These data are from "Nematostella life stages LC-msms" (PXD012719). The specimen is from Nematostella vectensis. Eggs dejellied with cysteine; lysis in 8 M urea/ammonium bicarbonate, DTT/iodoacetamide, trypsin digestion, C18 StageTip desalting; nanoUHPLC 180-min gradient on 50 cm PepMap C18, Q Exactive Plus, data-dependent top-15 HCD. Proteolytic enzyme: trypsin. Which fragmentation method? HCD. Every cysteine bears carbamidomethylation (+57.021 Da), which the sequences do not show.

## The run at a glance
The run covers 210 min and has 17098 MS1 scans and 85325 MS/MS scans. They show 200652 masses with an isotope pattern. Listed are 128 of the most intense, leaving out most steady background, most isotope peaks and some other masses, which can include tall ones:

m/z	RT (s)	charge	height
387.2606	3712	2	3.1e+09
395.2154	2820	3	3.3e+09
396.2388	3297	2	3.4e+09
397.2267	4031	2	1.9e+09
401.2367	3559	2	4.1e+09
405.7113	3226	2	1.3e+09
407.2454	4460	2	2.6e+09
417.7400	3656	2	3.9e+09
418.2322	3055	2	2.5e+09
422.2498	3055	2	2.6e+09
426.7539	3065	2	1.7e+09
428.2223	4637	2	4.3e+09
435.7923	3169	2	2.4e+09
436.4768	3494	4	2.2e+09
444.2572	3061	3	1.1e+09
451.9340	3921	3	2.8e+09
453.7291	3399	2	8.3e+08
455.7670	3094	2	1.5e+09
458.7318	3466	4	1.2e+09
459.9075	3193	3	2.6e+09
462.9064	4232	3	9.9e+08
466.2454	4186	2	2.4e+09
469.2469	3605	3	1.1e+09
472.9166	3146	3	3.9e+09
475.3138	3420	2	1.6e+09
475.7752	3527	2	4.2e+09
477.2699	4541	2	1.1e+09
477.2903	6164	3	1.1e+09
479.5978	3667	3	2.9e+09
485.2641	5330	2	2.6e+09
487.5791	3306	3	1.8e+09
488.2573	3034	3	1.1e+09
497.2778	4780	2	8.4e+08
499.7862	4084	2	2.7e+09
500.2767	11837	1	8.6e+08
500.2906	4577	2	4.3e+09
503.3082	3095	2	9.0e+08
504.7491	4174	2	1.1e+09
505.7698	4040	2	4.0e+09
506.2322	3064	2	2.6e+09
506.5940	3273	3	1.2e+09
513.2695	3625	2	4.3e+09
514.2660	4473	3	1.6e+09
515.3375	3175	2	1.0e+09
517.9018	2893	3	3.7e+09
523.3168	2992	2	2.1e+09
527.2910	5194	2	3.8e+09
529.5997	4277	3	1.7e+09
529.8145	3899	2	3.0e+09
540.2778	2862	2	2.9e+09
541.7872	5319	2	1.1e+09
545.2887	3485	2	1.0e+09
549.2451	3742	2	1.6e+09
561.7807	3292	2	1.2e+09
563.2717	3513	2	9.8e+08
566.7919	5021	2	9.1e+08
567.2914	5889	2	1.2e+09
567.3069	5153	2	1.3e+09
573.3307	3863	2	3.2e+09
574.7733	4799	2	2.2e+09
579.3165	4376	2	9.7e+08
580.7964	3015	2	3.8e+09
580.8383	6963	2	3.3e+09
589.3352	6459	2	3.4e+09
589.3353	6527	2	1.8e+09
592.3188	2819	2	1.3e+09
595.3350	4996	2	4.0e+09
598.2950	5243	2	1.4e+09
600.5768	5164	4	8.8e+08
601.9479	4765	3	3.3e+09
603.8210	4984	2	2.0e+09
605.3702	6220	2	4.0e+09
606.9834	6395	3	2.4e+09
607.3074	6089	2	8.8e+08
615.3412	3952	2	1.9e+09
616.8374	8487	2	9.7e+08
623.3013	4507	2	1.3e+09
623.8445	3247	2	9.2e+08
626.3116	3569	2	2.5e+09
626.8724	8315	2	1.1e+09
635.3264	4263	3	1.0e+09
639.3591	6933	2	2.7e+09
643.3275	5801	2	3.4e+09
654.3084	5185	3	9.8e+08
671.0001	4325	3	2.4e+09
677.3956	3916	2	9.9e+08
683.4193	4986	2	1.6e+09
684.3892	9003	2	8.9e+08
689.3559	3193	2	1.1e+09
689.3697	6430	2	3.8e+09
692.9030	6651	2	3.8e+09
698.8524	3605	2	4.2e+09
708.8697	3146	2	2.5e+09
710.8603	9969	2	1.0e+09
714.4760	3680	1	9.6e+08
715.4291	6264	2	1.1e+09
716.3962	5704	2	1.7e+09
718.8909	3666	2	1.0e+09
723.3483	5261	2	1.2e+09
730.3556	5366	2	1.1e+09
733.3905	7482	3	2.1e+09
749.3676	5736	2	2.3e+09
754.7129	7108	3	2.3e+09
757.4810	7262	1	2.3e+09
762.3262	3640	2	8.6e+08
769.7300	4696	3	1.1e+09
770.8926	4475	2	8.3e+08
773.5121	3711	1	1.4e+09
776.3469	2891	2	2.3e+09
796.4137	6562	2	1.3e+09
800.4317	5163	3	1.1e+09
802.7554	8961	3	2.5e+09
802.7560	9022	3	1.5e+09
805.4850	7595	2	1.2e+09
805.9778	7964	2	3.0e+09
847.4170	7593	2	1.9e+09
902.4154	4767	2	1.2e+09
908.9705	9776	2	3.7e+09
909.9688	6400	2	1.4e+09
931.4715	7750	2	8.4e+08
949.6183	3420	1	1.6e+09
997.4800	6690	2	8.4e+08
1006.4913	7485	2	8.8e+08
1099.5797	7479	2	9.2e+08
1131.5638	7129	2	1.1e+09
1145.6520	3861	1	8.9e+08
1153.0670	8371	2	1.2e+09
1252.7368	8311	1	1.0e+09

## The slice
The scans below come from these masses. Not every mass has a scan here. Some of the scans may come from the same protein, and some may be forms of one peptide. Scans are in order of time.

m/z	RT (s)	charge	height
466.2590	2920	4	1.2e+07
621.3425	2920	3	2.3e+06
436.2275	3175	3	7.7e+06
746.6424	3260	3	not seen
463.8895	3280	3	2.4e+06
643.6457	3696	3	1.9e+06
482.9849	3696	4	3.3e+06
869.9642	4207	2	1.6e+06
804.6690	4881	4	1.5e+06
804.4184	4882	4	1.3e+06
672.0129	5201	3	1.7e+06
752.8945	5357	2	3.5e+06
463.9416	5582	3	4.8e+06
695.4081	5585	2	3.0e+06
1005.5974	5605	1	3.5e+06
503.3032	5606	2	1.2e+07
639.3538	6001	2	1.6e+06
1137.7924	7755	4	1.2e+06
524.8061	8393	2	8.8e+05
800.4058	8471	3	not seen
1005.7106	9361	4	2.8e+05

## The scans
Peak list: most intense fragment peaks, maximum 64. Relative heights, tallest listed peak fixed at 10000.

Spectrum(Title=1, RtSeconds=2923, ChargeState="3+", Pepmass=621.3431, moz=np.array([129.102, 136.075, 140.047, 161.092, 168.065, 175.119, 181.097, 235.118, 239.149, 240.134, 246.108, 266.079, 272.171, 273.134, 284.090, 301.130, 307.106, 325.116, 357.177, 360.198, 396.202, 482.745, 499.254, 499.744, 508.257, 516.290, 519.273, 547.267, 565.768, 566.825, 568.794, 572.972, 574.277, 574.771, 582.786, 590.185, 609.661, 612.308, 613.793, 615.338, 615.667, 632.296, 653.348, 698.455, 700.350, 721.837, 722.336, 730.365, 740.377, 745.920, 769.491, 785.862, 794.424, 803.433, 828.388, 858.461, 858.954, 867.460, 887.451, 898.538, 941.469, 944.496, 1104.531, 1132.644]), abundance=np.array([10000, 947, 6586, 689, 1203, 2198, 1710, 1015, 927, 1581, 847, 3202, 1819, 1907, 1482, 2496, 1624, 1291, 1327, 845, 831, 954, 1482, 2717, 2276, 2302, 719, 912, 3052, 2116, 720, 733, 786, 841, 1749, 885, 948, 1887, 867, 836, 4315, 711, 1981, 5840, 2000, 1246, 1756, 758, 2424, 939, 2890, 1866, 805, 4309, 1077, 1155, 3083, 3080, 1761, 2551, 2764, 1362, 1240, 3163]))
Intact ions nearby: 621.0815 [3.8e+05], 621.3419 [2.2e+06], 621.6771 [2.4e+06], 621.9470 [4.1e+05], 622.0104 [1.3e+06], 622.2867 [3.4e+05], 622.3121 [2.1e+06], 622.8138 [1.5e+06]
Fragment ions: 175.119: y1; 239.149: b2-H2O; 240.134: b2-NH3; 357.177: b6-NH3²⁺; 482.745: b8²⁺; 547.267: b9²⁺; 566.825: y10²⁺; 574.277: b10-NH3²⁺; 582.786: b10²⁺; 615.338: p-H2O³⁺; 615.667: p-NH3³⁺; 698.455: y6; 730.365: b6; 745.920: y13²⁺; 769.491: y7; 794.424: y14-H2O²⁺; 803.433: y14²⁺; 858.461: y15-H2O²⁺; 858.954: y15-NH3²⁺; 867.460: y15²⁺; 898.538: y8; 1132.644: y10
Peptide: KQDETKPHEAPVLLTR 99%
From: Hypoxia up-regulated protein 1 (NEMVEDRAFT_v1g172038, A7SM46)

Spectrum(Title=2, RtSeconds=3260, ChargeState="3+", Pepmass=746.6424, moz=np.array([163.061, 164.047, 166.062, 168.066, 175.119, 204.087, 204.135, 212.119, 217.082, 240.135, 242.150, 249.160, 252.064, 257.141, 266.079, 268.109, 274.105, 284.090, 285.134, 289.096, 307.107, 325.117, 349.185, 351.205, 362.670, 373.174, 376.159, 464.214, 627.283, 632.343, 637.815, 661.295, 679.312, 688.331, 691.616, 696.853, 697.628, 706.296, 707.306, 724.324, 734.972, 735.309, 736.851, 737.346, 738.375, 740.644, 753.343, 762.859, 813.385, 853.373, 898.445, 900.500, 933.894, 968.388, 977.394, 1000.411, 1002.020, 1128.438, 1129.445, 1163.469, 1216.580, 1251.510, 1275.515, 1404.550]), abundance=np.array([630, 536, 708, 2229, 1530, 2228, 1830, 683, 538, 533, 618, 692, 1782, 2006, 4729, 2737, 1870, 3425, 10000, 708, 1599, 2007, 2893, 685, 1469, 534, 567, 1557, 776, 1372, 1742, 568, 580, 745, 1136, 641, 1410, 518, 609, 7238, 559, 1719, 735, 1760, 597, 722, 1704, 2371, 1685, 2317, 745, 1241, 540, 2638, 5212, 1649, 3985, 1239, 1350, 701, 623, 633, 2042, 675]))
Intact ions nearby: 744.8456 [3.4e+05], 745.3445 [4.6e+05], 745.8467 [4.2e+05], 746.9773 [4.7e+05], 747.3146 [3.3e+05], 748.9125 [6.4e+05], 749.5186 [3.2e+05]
Fragment ions: 175.119: y1; 257.141: a2; 285.134: b2; 349.185: y3; 362.670: y6²⁺; 464.214: y4; 627.283: y5; 697.628: y17³⁺; 706.296: b6; 707.306: y6-NH3; 724.324: y6; 740.644: p-H2O³⁺; 853.373: y7; 933.894: y15²⁺; 968.388: y8; 977.394: y16²⁺; 1128.438: y9; 1129.445: y9 isotope; 1275.515: y10; 1404.550: y11
Peptide: FHSNGYKEFCDEPYDSSR 99%
From: peptidylprolyl isomerase (NEMVEDRAFT_v1g232358, A7RWJ0)

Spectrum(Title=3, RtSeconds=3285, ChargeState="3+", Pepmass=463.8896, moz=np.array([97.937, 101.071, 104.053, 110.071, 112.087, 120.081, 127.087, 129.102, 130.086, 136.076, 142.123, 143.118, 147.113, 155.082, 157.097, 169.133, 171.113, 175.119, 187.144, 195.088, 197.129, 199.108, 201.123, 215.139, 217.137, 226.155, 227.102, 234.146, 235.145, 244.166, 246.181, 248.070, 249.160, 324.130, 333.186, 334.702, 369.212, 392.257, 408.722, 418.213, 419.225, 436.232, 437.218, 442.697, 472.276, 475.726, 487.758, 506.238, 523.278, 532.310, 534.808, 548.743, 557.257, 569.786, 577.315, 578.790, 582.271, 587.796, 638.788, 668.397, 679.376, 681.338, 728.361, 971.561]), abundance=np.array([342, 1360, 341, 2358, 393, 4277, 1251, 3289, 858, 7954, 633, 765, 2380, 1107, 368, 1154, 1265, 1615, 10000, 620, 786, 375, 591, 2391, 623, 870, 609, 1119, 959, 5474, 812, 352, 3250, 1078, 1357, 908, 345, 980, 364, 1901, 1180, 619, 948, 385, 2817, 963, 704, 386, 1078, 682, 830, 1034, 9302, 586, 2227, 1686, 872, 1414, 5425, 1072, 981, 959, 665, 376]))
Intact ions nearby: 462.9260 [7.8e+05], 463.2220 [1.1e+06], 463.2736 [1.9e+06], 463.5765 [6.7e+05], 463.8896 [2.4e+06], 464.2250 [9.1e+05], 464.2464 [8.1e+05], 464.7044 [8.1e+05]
Fragment ions: 112.087: imm R-NH3; 120.081: imm F; 136.076: imm Y; 175.119: y1; 249.160: a2; 418.213: y6²⁺; 436.232: y3; 475.726: y7²⁺; 548.743: y8-NH3²⁺; 557.257: y8²⁺; 638.788: y9²⁺
Peptide: LYYDRNEFNR 99%
From: COP9 signalosome complex subunit 2 (NEMVEDRAFT_v1g160233, A7RLS7)

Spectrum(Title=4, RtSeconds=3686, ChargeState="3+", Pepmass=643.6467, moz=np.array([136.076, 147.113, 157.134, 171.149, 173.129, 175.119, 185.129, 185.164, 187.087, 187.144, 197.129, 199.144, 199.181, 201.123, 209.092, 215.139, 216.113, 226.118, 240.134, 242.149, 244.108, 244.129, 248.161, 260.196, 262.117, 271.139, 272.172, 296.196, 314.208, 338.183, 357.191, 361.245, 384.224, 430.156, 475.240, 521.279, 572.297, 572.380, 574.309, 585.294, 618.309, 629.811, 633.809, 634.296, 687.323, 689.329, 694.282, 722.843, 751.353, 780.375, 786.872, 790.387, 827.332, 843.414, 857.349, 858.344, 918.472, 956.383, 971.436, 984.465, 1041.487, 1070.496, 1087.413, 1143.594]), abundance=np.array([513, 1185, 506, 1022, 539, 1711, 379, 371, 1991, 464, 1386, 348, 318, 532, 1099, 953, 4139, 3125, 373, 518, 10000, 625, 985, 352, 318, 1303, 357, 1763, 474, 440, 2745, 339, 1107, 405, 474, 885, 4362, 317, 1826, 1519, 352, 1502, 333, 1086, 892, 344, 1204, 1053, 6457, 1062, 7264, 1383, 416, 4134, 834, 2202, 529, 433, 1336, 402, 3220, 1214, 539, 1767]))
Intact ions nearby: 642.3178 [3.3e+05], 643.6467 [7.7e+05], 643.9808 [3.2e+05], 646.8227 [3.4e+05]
Fragment ions: 136.076: imm Y; 157.134: int LA-CO; 175.119: y1; 185.129: int LA; 216.113: a2; 226.118: int PQ; 242.149: int LAG; 244.108: b2; 338.183: y2; 357.191: b3; 475.240: y3; 572.297: y9²⁺; 574.309: y4; 629.811: y10²⁺; 687.323: y11²⁺; 689.329: y5; 722.843: y12²⁺; 751.353: y13²⁺; 786.872: y14²⁺; 790.387: y6; 843.414: y15²⁺; 918.472: y7; 1143.594: y9
Peptide: GWLAGADDPQKTDVHYR 99%
From: C2 domain-containing protein (NEMVEDRAFT_v1g170650, A7SHC3)

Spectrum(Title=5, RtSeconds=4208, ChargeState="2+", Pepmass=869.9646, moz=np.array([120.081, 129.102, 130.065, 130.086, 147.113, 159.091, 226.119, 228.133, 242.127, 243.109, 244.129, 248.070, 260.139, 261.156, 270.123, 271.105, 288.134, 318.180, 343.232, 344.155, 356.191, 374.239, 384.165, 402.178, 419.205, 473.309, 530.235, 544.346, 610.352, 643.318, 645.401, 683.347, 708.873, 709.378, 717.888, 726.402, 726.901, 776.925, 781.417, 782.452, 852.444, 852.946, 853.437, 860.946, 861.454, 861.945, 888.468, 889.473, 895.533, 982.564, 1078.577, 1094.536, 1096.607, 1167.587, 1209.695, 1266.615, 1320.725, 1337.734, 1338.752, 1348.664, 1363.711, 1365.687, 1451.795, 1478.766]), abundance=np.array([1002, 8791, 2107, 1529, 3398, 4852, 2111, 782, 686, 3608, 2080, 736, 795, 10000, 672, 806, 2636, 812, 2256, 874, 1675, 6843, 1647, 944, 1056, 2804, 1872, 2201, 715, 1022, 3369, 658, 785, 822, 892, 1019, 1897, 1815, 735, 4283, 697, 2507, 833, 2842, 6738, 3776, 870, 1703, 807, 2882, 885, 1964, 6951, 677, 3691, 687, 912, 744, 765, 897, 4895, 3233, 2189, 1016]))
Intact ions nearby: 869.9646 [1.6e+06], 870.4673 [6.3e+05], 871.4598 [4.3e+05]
Fragment ions: 129.102: y1-H2O; 130.086: y1-NH3; 147.113: y1; 159.091: imm W; 228.133: int LN; 243.109: int NQ; 244.129: y2-NH3; 260.139: a2; 261.156: y2; 270.123: b2-H2O; 288.134: b2; 344.155: int TNQ; 356.191: int NQL; 374.239: y3; 384.165: b3-H2O; 402.178: b3; 473.309: y4; 530.235: b4; 544.346: y5; 643.318: b5; 683.347: b12²⁺; 717.888: y13-NH3²⁺; 726.402: y13²⁺; 776.925: y14²⁺; 782.452: y7; 861.454: p-NH3²⁺; 895.533: y8; 982.564: y9; 1094.536: b9; 1096.607: y10; 1209.695: y11; 1266.615: b11; 1320.725: y12-NH3; 1348.664: b12-NH3; 1365.687: b12; 1451.795: y13; 1478.766: b13
Peptide: WTNQLNSLHTAVINK 99%
From: COP9 signalosome complex subunit 2 (NEMVEDRAFT_v1g160233, A7RLS7)

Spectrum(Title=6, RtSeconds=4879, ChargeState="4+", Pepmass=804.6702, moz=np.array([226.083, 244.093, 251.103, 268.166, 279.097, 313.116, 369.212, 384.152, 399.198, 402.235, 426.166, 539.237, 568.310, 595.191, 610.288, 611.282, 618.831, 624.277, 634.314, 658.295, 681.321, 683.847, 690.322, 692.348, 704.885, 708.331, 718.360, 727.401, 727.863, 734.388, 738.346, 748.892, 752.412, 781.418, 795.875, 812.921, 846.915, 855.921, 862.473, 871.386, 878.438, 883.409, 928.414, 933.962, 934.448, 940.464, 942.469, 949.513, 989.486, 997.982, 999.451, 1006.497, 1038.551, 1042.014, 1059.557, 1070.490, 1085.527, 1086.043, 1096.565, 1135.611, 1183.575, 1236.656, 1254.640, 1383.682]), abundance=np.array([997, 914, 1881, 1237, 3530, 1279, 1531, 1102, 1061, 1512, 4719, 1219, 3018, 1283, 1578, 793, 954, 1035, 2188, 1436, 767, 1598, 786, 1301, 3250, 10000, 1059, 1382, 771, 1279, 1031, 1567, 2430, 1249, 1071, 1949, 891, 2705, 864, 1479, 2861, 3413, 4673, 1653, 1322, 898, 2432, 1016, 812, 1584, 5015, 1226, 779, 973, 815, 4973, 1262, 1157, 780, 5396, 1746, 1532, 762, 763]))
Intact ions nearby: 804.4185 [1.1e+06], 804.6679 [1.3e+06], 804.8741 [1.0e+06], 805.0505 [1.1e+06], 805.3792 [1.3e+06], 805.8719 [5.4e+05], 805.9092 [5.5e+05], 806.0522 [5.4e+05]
Fragment ions: 268.166: int PAV; 369.212: int PAVT; 402.235: y4; 568.310: y11²⁺; 618.831: y12²⁺; 634.314: b12²⁺; 683.847: b13²⁺; 718.360: b14-H2O²⁺; 734.388: b7-H2O; 752.412: b7; 781.418: y7; 846.915: b16-H2O²⁺; 855.921: b16²⁺; 1038.551: y10; 1135.611: y11; 1236.656: y12
Peptide: KISNAHTIGCNAVSWAPAVTPGSILEHPASK picked at isotope +2 90%
From: Protein SEC13 homolog (NEMVEDRAFT_v1g243846, A7S9W6)

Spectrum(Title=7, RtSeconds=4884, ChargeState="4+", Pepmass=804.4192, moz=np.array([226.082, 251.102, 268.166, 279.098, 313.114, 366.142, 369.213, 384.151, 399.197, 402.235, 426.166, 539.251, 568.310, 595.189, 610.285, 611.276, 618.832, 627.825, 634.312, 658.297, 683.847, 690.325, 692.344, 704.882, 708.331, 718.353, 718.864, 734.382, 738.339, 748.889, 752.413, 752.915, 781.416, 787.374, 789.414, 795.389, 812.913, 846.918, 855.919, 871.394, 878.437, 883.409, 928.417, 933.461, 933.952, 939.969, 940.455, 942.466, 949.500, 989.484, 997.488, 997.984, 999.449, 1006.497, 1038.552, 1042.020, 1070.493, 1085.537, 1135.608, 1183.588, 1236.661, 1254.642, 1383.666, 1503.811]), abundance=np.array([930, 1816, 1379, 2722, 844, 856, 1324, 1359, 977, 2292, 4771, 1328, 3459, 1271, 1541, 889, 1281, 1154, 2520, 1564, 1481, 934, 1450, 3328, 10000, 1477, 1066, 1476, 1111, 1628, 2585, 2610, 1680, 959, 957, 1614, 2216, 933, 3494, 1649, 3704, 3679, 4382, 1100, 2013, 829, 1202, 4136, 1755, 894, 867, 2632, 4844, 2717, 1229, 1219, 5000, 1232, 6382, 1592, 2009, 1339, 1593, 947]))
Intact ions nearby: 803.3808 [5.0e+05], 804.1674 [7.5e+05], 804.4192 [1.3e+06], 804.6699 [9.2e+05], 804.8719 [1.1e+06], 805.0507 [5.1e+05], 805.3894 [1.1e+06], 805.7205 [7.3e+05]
Fragment ions: 268.166: int PAV; 369.213: int PAVT; 402.235: y4; 568.310: y11²⁺; 618.832: y12²⁺; 634.312: b12²⁺; 683.847: b13²⁺; 718.353: b14-H2O²⁺; 718.864: b14-NH3²⁺; 734.382: b7-H2O; 752.413: b7; 781.416: y7; 846.918: b16-H2O²⁺; 855.919: b16²⁺; 939.969: b18²⁺; 989.484: b19²⁺; 1038.552: y10; 1135.608: y11; 1236.661: y12; 1503.811: y15
Peptide: KISNAHTIGCNAVSWAPAVTPGSILEHPASK picked at isotope +1 90%
From: Protein SEC13 homolog (NEMVEDRAFT_v1g243846, A7S9W6)

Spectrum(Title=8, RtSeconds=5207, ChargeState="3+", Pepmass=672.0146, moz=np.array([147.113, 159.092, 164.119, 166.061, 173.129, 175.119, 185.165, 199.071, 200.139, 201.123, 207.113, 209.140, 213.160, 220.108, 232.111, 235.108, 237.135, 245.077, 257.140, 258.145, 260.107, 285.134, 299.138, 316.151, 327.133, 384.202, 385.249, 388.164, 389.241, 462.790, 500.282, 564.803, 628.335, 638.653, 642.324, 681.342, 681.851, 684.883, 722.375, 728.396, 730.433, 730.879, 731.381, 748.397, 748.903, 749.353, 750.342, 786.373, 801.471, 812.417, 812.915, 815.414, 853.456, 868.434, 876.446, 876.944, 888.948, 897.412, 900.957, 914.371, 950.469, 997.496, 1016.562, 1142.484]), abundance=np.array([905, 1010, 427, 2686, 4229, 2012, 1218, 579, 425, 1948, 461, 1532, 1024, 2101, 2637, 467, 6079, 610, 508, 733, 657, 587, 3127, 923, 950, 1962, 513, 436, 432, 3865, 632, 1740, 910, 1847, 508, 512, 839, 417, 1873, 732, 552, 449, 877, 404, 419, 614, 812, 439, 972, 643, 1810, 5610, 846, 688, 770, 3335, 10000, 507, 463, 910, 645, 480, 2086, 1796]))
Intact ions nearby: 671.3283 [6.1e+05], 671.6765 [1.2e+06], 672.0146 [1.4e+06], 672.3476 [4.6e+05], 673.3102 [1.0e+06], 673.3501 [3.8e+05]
Fragment ions: 159.092: imm W; 175.119: y1; 209.140: a2; 237.135: b2; 316.151: int SLD; 384.202: b3; 500.282: y8²⁺; 564.803: y9²⁺; 638.653: y15³⁺; 722.375: y12²⁺; 815.414: y13²⁺; 888.948: y14²⁺
Peptide: VHFWSLDETEERVPLR picked at isotope +1 90%
From: C2 domain-containing protein (NEMVEDRAFT_v1g170650, A7SHC3)

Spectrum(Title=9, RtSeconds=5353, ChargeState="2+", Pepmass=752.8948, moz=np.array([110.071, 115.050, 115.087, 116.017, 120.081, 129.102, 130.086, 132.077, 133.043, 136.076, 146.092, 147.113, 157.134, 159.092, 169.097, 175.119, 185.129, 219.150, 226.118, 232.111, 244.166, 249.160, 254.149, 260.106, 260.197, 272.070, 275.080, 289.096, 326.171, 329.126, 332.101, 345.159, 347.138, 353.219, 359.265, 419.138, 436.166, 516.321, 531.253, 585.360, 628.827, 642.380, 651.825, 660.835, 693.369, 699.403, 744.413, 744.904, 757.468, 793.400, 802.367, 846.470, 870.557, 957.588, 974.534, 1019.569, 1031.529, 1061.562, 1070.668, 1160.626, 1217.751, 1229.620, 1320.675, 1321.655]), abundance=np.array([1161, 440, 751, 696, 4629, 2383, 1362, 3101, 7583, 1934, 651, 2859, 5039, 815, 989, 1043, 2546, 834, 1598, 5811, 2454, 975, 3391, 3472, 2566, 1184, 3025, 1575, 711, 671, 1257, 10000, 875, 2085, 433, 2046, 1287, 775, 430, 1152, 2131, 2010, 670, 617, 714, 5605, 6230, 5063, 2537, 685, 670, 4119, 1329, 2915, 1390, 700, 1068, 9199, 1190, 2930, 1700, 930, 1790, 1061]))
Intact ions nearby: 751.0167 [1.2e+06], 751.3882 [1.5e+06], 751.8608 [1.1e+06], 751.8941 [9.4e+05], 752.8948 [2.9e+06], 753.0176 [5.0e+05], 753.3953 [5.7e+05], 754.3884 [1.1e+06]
Fragment ions: 129.102: y1-H2O; 130.086: y1-NH3; 133.043: imm C(cam); 147.113: y1; 157.134: a2; 185.129: b2; 345.159: b3; 651.825: y10-H2O²⁺; 660.835: y10²⁺; 1160.626: y9; 1229.620: b10
Peptide: AICLETEKRQEK 50%
From: BAG domain-containing protein (NEMVEDRAFT_v1g220300, A7T066), if the peptide is right

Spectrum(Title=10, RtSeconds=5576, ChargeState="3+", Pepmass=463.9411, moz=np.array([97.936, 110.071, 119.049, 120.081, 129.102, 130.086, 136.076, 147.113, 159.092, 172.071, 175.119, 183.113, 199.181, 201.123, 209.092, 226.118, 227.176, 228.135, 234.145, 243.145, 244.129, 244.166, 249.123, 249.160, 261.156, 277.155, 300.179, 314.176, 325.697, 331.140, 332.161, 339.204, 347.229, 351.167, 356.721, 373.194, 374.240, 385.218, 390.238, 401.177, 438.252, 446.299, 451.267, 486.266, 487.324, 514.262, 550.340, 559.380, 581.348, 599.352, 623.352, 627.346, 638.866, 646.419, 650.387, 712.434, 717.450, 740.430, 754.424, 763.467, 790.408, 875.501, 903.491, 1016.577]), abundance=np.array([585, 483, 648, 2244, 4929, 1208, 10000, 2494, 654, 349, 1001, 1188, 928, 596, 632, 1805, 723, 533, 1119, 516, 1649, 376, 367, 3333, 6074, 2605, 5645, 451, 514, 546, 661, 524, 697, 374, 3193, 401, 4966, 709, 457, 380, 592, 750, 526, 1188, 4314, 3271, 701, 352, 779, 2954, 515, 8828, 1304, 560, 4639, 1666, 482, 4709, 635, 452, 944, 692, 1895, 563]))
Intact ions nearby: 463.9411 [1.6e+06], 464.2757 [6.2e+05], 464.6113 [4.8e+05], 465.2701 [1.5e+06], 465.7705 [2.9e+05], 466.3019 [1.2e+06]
Fragment ions: 129.102: y1-H2O; 130.086: y1-NH3; 136.076: imm Y; 147.113: y1; 199.181: int LL-CO; 201.123: a2; 227.176: int LL; 228.135: int LN; 243.145: y2-H2O; 244.129: y2-NH3; 244.166: y4²⁺; 249.123: b4-NH3²⁺; 249.160: int LY-CO; 261.156: y2; 277.155: int LY; 314.176: b5²⁺; 325.697: y5²⁺; 374.240: y3; 385.218: b3; 390.238: int LLY; 401.177: int DRE; 486.266: a4; 487.324: y4; 514.262: b4; 581.348: y9²⁺; 599.352: a5; 627.346: b5; 638.866: y10²⁺; 650.387: y5; 712.434: a6; 740.430: b6; 763.467: y6; 875.501: a7; 903.491: b7; 1016.577: b8
Peptide: IDRELLYLLNK 99%
From: Hypoxia up-regulated protein 1 (NEMVEDRAFT_v1g172038, A7SM46)

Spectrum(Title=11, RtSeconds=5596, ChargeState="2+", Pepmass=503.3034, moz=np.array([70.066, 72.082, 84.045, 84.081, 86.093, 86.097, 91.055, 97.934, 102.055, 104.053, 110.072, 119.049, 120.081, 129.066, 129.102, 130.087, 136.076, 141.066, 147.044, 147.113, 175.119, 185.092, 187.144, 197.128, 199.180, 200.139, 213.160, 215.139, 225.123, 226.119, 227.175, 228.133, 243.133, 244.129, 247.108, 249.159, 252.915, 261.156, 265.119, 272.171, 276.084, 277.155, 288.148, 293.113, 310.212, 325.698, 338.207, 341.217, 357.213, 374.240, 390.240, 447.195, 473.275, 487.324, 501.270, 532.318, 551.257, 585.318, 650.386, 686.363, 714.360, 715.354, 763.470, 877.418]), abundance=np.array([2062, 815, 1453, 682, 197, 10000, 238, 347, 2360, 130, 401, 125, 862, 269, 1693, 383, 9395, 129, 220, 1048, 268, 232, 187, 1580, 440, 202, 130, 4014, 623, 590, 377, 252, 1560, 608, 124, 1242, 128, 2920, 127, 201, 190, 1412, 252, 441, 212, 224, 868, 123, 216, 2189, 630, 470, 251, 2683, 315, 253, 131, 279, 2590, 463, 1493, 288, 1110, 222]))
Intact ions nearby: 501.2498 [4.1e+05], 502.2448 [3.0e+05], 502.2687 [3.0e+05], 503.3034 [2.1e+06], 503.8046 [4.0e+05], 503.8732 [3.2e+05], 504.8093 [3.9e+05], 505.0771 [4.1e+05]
Against scan 10, the neutral mass is about 384.21 Da lighter. Shared peaks include scan 10's y1, y2, y3, y4, y5, y5²⁺ and y6. Moved by the same mass: that scan's b5 to 243.133 (b2 here).
Fragment ions: 84.045: imm E-H2O; 84.081: imm K-NH3; 86.097: imm L/I; 102.055: a1; 129.102: y1-H2O; 130.087: y1-NH3; 136.076: imm Y; 147.113: y1; 199.180: int LL-CO; 200.139: int LN-CO; 215.139: a2; 225.123: b2-H2O; 227.175: int LL; 228.133: int LN; 243.133: b2; 244.129: y2-NH3; 249.159: int LY-CO; 261.156: y2; 277.155: int LY; 325.698: y5²⁺; 338.207: b3-H2O; 341.217: int LLN; 357.213: y3-NH3; 374.240: y3; 390.240: int LLY; 487.324: y4; 501.270: b4-H2O; 650.386: y5; 763.470: y6
Peptide: ELLYLLNK 99%
From: Hypoxia up-regulated protein 1 (NEMVEDRAFT_v1g172038, A7SM46)

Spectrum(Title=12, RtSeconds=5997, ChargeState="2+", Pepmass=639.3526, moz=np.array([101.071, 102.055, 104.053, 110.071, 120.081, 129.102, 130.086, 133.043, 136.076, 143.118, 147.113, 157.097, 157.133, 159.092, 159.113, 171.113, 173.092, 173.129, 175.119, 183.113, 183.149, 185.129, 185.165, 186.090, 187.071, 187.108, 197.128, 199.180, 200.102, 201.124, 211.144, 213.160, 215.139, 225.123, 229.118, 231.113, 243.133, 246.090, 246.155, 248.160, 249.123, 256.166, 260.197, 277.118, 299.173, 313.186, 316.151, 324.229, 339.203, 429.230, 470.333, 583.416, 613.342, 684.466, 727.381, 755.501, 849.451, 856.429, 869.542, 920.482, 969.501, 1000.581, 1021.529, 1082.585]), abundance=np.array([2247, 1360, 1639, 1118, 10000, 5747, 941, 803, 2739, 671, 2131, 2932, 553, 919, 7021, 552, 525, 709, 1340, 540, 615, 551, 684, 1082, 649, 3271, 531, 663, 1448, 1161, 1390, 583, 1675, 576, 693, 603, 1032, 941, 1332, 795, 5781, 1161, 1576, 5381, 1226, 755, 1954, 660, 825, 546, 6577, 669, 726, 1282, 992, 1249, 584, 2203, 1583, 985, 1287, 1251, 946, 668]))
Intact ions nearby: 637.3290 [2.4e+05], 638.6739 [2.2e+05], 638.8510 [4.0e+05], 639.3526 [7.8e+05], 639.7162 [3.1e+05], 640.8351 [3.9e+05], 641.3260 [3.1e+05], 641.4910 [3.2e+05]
Fragment ions: 102.055: imm E; 104.053: imm M; 120.081: imm F; 129.102: y1-H2O; 130.086: y1-NH3; 147.113: y1; 249.123: a2; 260.197: y2; 277.118: b2; 324.229: int IPI; 470.333: y4; 583.416: y5; 684.466: y6; 755.501: y7; 869.542: y8; 1000.581: y9
Peptide: FEMNATIPIIK picked at isotope +1 99%
From: C2 domain-containing protein (NEMVEDRAFT_v1g170650, A7SHC3)

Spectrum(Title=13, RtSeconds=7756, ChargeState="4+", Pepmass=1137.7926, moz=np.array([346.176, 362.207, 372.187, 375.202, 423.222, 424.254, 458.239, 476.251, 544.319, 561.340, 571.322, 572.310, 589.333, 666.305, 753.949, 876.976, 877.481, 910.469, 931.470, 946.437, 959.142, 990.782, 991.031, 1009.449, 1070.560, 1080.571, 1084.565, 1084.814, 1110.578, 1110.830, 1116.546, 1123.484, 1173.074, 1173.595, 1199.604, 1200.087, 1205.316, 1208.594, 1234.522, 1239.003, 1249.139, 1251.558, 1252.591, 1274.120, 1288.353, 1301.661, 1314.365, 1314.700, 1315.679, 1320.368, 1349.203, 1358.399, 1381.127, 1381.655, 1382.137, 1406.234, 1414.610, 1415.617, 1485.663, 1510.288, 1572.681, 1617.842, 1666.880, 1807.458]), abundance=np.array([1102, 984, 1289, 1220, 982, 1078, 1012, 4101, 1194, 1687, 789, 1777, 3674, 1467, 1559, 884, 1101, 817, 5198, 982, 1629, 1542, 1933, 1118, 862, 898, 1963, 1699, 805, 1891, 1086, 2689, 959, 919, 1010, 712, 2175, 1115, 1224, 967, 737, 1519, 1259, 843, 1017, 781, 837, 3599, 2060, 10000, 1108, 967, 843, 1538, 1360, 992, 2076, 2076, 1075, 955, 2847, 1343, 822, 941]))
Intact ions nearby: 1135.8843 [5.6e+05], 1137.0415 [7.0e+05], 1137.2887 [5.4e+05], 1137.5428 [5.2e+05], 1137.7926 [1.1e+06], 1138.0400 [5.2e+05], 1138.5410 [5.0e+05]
Fragment ions: 372.187: b4; 423.222: y3; 666.305: y5; 946.437: b9; 959.142: b26³⁺; 1009.449: y8; 1116.546: b20²⁺; 1123.484: y9; 1173.074: b21²⁺; 1199.604: b22-H2O²⁺; 1200.087: b22-NH3²⁺; 1208.594: b22²⁺; 1234.522: y10-NH3; 1251.558: y10; 1274.120: b23²⁺; 1381.655: b25²⁺; 1414.610: y11; 1415.617: y11 isotope; 1485.663: y12; 1572.681: y13
Peptide: SGINPFDSQEAKPYKN[+0.9840]DPEILAMTNLVSAYQNDDINEFEK picked at isotope +2 75%; else SGINPFDSQ[+0.9840]EAKPYKNDPEILAMTNLVSAYQNDDINEFEK picked at isotope +2 5%
From: COP9 signalosome complex subunit 2 (NEMVEDRAFT_v1g160233, A7RLS7), if the peptide is right

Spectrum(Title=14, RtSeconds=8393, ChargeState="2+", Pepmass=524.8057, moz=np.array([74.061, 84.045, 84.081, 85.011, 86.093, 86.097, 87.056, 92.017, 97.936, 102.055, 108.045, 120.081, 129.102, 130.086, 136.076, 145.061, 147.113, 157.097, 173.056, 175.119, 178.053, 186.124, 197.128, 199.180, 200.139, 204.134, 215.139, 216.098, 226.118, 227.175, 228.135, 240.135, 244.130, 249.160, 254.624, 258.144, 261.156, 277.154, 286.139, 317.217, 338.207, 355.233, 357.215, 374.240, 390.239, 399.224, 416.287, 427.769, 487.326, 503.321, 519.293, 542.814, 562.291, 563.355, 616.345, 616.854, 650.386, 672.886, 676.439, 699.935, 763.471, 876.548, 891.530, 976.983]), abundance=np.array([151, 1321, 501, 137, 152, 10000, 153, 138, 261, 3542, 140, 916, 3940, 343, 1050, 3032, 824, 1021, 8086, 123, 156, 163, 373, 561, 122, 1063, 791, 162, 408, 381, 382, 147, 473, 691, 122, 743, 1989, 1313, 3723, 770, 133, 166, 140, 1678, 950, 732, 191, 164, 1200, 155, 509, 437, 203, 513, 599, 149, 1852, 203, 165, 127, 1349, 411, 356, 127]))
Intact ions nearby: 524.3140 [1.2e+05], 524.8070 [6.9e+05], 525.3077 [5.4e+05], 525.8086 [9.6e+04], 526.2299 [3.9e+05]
Against scan 11, this peptide measures about 43.00 Da heavier. Shared peaks include that scan's y1, y2, y3, y4, y5 and y6. Moved by the same mass: scan 11's b2 to 286.139.
Fragment ions: 84.045: imm E-H2O; 84.081: imm K-NH3; 86.097: imm L/I; 87.056: imm N; 102.055: imm E; 129.102: y1-H2O; 130.086: y1-NH3; 136.076: imm Y; 145.061: a1; 147.113: y1; 173.056: b1; 199.180: int LL-CO; 200.139: int LN-CO; 227.175: int LL; 228.135: int LN; 244.130: y2-NH3; 249.160: int LY-CO; 258.144: a2; 261.156: y2; 277.154: int LY; 286.139: b2; 357.215: y3-NH3; 374.240: y3; 390.239: int LLY; 399.224: b3; 487.326: y4; 503.321: int LLYL; 562.291: b4; 650.386: y5; 763.471: y6; 876.548: y7
Peptide: [+43.0058]-ELLYLLNK 90%
From: Hypoxia up-regulated protein 1 (NEMVEDRAFT_v1g172038, A7SM46)

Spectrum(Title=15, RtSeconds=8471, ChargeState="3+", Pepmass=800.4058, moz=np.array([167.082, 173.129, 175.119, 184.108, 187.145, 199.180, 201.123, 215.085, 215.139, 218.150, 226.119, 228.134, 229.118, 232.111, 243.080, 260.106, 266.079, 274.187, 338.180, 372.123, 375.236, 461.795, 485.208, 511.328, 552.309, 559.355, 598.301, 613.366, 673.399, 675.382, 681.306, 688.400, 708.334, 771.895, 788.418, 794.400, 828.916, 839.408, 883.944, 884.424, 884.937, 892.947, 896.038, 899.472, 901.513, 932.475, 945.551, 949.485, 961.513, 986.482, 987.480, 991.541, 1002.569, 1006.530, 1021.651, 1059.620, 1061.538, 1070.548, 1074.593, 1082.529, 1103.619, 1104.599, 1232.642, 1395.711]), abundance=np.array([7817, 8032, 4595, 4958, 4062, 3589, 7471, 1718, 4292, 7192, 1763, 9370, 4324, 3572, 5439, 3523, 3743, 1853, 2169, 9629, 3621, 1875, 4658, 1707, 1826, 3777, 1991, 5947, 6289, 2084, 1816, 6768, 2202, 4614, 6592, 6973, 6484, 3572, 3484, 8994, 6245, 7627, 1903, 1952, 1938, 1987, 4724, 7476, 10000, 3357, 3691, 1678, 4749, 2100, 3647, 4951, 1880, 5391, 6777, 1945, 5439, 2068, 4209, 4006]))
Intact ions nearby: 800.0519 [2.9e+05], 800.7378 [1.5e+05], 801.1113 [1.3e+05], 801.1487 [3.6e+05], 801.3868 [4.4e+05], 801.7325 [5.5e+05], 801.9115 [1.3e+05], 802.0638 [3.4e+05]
Fragment ions: 187.145: int TL-CO; 201.123: y2-NH3; 215.139: int TL; 218.150: y2; 229.118: int LD; 232.111: a2; 243.080: b2-NH3; 260.106: b2; 372.123: b3-NH3; 485.208: b4-NH3; 552.309: y10²⁺; 673.399: y6; 771.895: y13²⁺; 788.418: y7; 794.400: p-H2O³⁺; 828.916: y14²⁺; 839.408: b7-H2O; 883.944: y15-H2O²⁺; 884.424: y15-NH3²⁺; 892.947: y15²⁺; 901.513: y8; 949.485: y16²⁺; 986.482: b8-H2O; 987.480: b8-H2O isotope; 1002.569: y9; 1061.538: y18-H2O²⁺; 1070.548: y18²⁺; 1082.529: b18-H2O²⁺; 1232.642: y11; 1395.711: y12
Peptide: QMELLQNFYETTLDALRDAK 99%
From: COP9 signalosome complex subunit 2 (NEMVEDRAFT_v1g160233, A7RLS7)

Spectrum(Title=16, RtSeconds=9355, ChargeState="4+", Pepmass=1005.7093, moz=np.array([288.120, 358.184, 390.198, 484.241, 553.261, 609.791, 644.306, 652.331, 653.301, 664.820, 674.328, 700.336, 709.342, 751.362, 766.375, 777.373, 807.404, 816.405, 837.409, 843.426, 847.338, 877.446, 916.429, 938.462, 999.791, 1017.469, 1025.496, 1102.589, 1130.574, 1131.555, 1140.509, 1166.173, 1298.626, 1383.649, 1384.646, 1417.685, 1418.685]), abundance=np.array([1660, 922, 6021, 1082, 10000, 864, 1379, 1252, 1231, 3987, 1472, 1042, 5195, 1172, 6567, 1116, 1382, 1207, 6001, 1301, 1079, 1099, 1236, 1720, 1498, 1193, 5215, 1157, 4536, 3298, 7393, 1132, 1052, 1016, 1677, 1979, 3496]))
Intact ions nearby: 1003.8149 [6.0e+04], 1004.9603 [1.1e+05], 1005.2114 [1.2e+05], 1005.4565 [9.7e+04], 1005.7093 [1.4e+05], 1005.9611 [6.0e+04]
Fragment ions: 288.120: int SEA; 390.198: y3; 484.241: b5-H2O; 553.261: y4; 652.331: y5; 664.820: b12-H2O²⁺; 700.336: b13-H2O²⁺; 709.342: b13²⁺; 766.375: y6; 807.404: b15-H2O²⁺; 816.405: b15²⁺; 837.409: y7; 843.426: b16-NH3²⁺; 916.429: b8; 938.462: y8; 1017.469: b9; 1025.496: y9; 1130.574: b10; 1140.509: y10; 1417.685: b13; 1418.685: b13 isotope
Peptide: LSTEAERETISEALTAASDWLDEDGWDSTANVYNEK picked at isotope +3 90%
From: Hypoxia up-regulated protein 1 (NEMVEDRAFT_v1g172038, A7SM46)

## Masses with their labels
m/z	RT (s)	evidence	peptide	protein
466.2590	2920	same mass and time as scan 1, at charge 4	KQDETKPHEAPVLLTR	Hypoxia up-regulated protein 1 (A7SM46)
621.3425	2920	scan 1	KQDETKPHEAPVLLTR	Hypoxia up-regulated protein 1 (A7SM46)
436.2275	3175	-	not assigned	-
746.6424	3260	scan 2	FHSNGYKEFCDEPYDSSR	peptidylprolyl isomerase (A7RWJ0)
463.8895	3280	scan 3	LYYDRNEFNR	COP9 signalosome complex subunit 2 (A7RLS7)
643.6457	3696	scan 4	GWLAGADDPQKTDVHYR	C2 domain-containing protein (A7SHC3)
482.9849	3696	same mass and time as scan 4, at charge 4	GWLAGADDPQKTDVHYR	C2 domain-containing protein (A7SHC3)
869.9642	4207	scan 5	WTNQLNSLHTAVINK	COP9 signalosome complex subunit 2 (A7RLS7)
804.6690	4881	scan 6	KISNAHTIGCNAVSWAPAVTPGSILEHPASK picked at isotope +2	Protein SEC13 homolog (A7S9W6)
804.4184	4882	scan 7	KISNAHTIGCNAVSWAPAVTPGSILEHPASK picked at isotope +1	Protein SEC13 homolog (A7S9W6)
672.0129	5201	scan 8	VHFWSLDETEERVPLR picked at isotope +1	C2 domain-containing protein (A7SHC3)
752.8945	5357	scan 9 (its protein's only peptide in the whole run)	AICLETEKRQEK (uncertain)	BAG domain-containing protein (A7T066), if the peptide is right (rests on one peptide)
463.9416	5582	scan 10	IDRELLYLLNK	Hypoxia up-regulated protein 1 (A7SM46)
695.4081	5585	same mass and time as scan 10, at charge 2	IDRELLYLLNK	Hypoxia up-regulated protein 1 (A7SM46)
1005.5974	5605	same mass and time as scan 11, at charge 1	ELLYLLNK	Hypoxia up-regulated protein 1 (A7SM46)
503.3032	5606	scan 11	ELLYLLNK	Hypoxia up-regulated protein 1 (A7SM46)
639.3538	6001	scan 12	FEMNATIPIIK picked at isotope +1	C2 domain-containing protein (A7SHC3)
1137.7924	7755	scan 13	SGINPFDSQEAKPYKN[+0.9840]DPEILAMTNLVSAYQNDDINEFEK picked at isotope +2 (uncertain)	COP9 signalosome complex subunit 2 (A7RLS7), if the peptide is right
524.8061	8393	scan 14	[+43.0058]-ELLYLLNK	Hypoxia up-regulated protein 1 (A7SM46)
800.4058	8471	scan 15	QMELLQNFYETTLDALRDAK	COP9 signalosome complex subunit 2 (A7RLS7)
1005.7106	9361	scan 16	LSTEAERETISEALTAASDWLDEDGWDSTANVYNEK picked at isotope +3	Hypoxia up-regulated protein 1 (A7SM46)

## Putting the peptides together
- Scans 1, 10, 11, 14 and 16: 4 peptides of Hypoxia up-regulated protein 1 (NEMVEDRAFT_v1g172038, A7SM46). These scans cover residues 773-808, 885-900 and 909-919 of its 938 residues.
- Scans 3, 5 and 15: 3 peptides of COP9 signalosome complex subunit 2 (NEMVEDRAFT_v1g160233, A7RLS7). These scans cover residues 124-143, 158-167 and 415-429 of its 431 residues. Scan 13 may belong here too.
- Scans 4, 8 and 12: 3 peptides of C2 domain-containing protein (NEMVEDRAFT_v1g170650, A7SHC3). These scans cover residues 2-12, 214-230 and 261-276 of its 329 residues.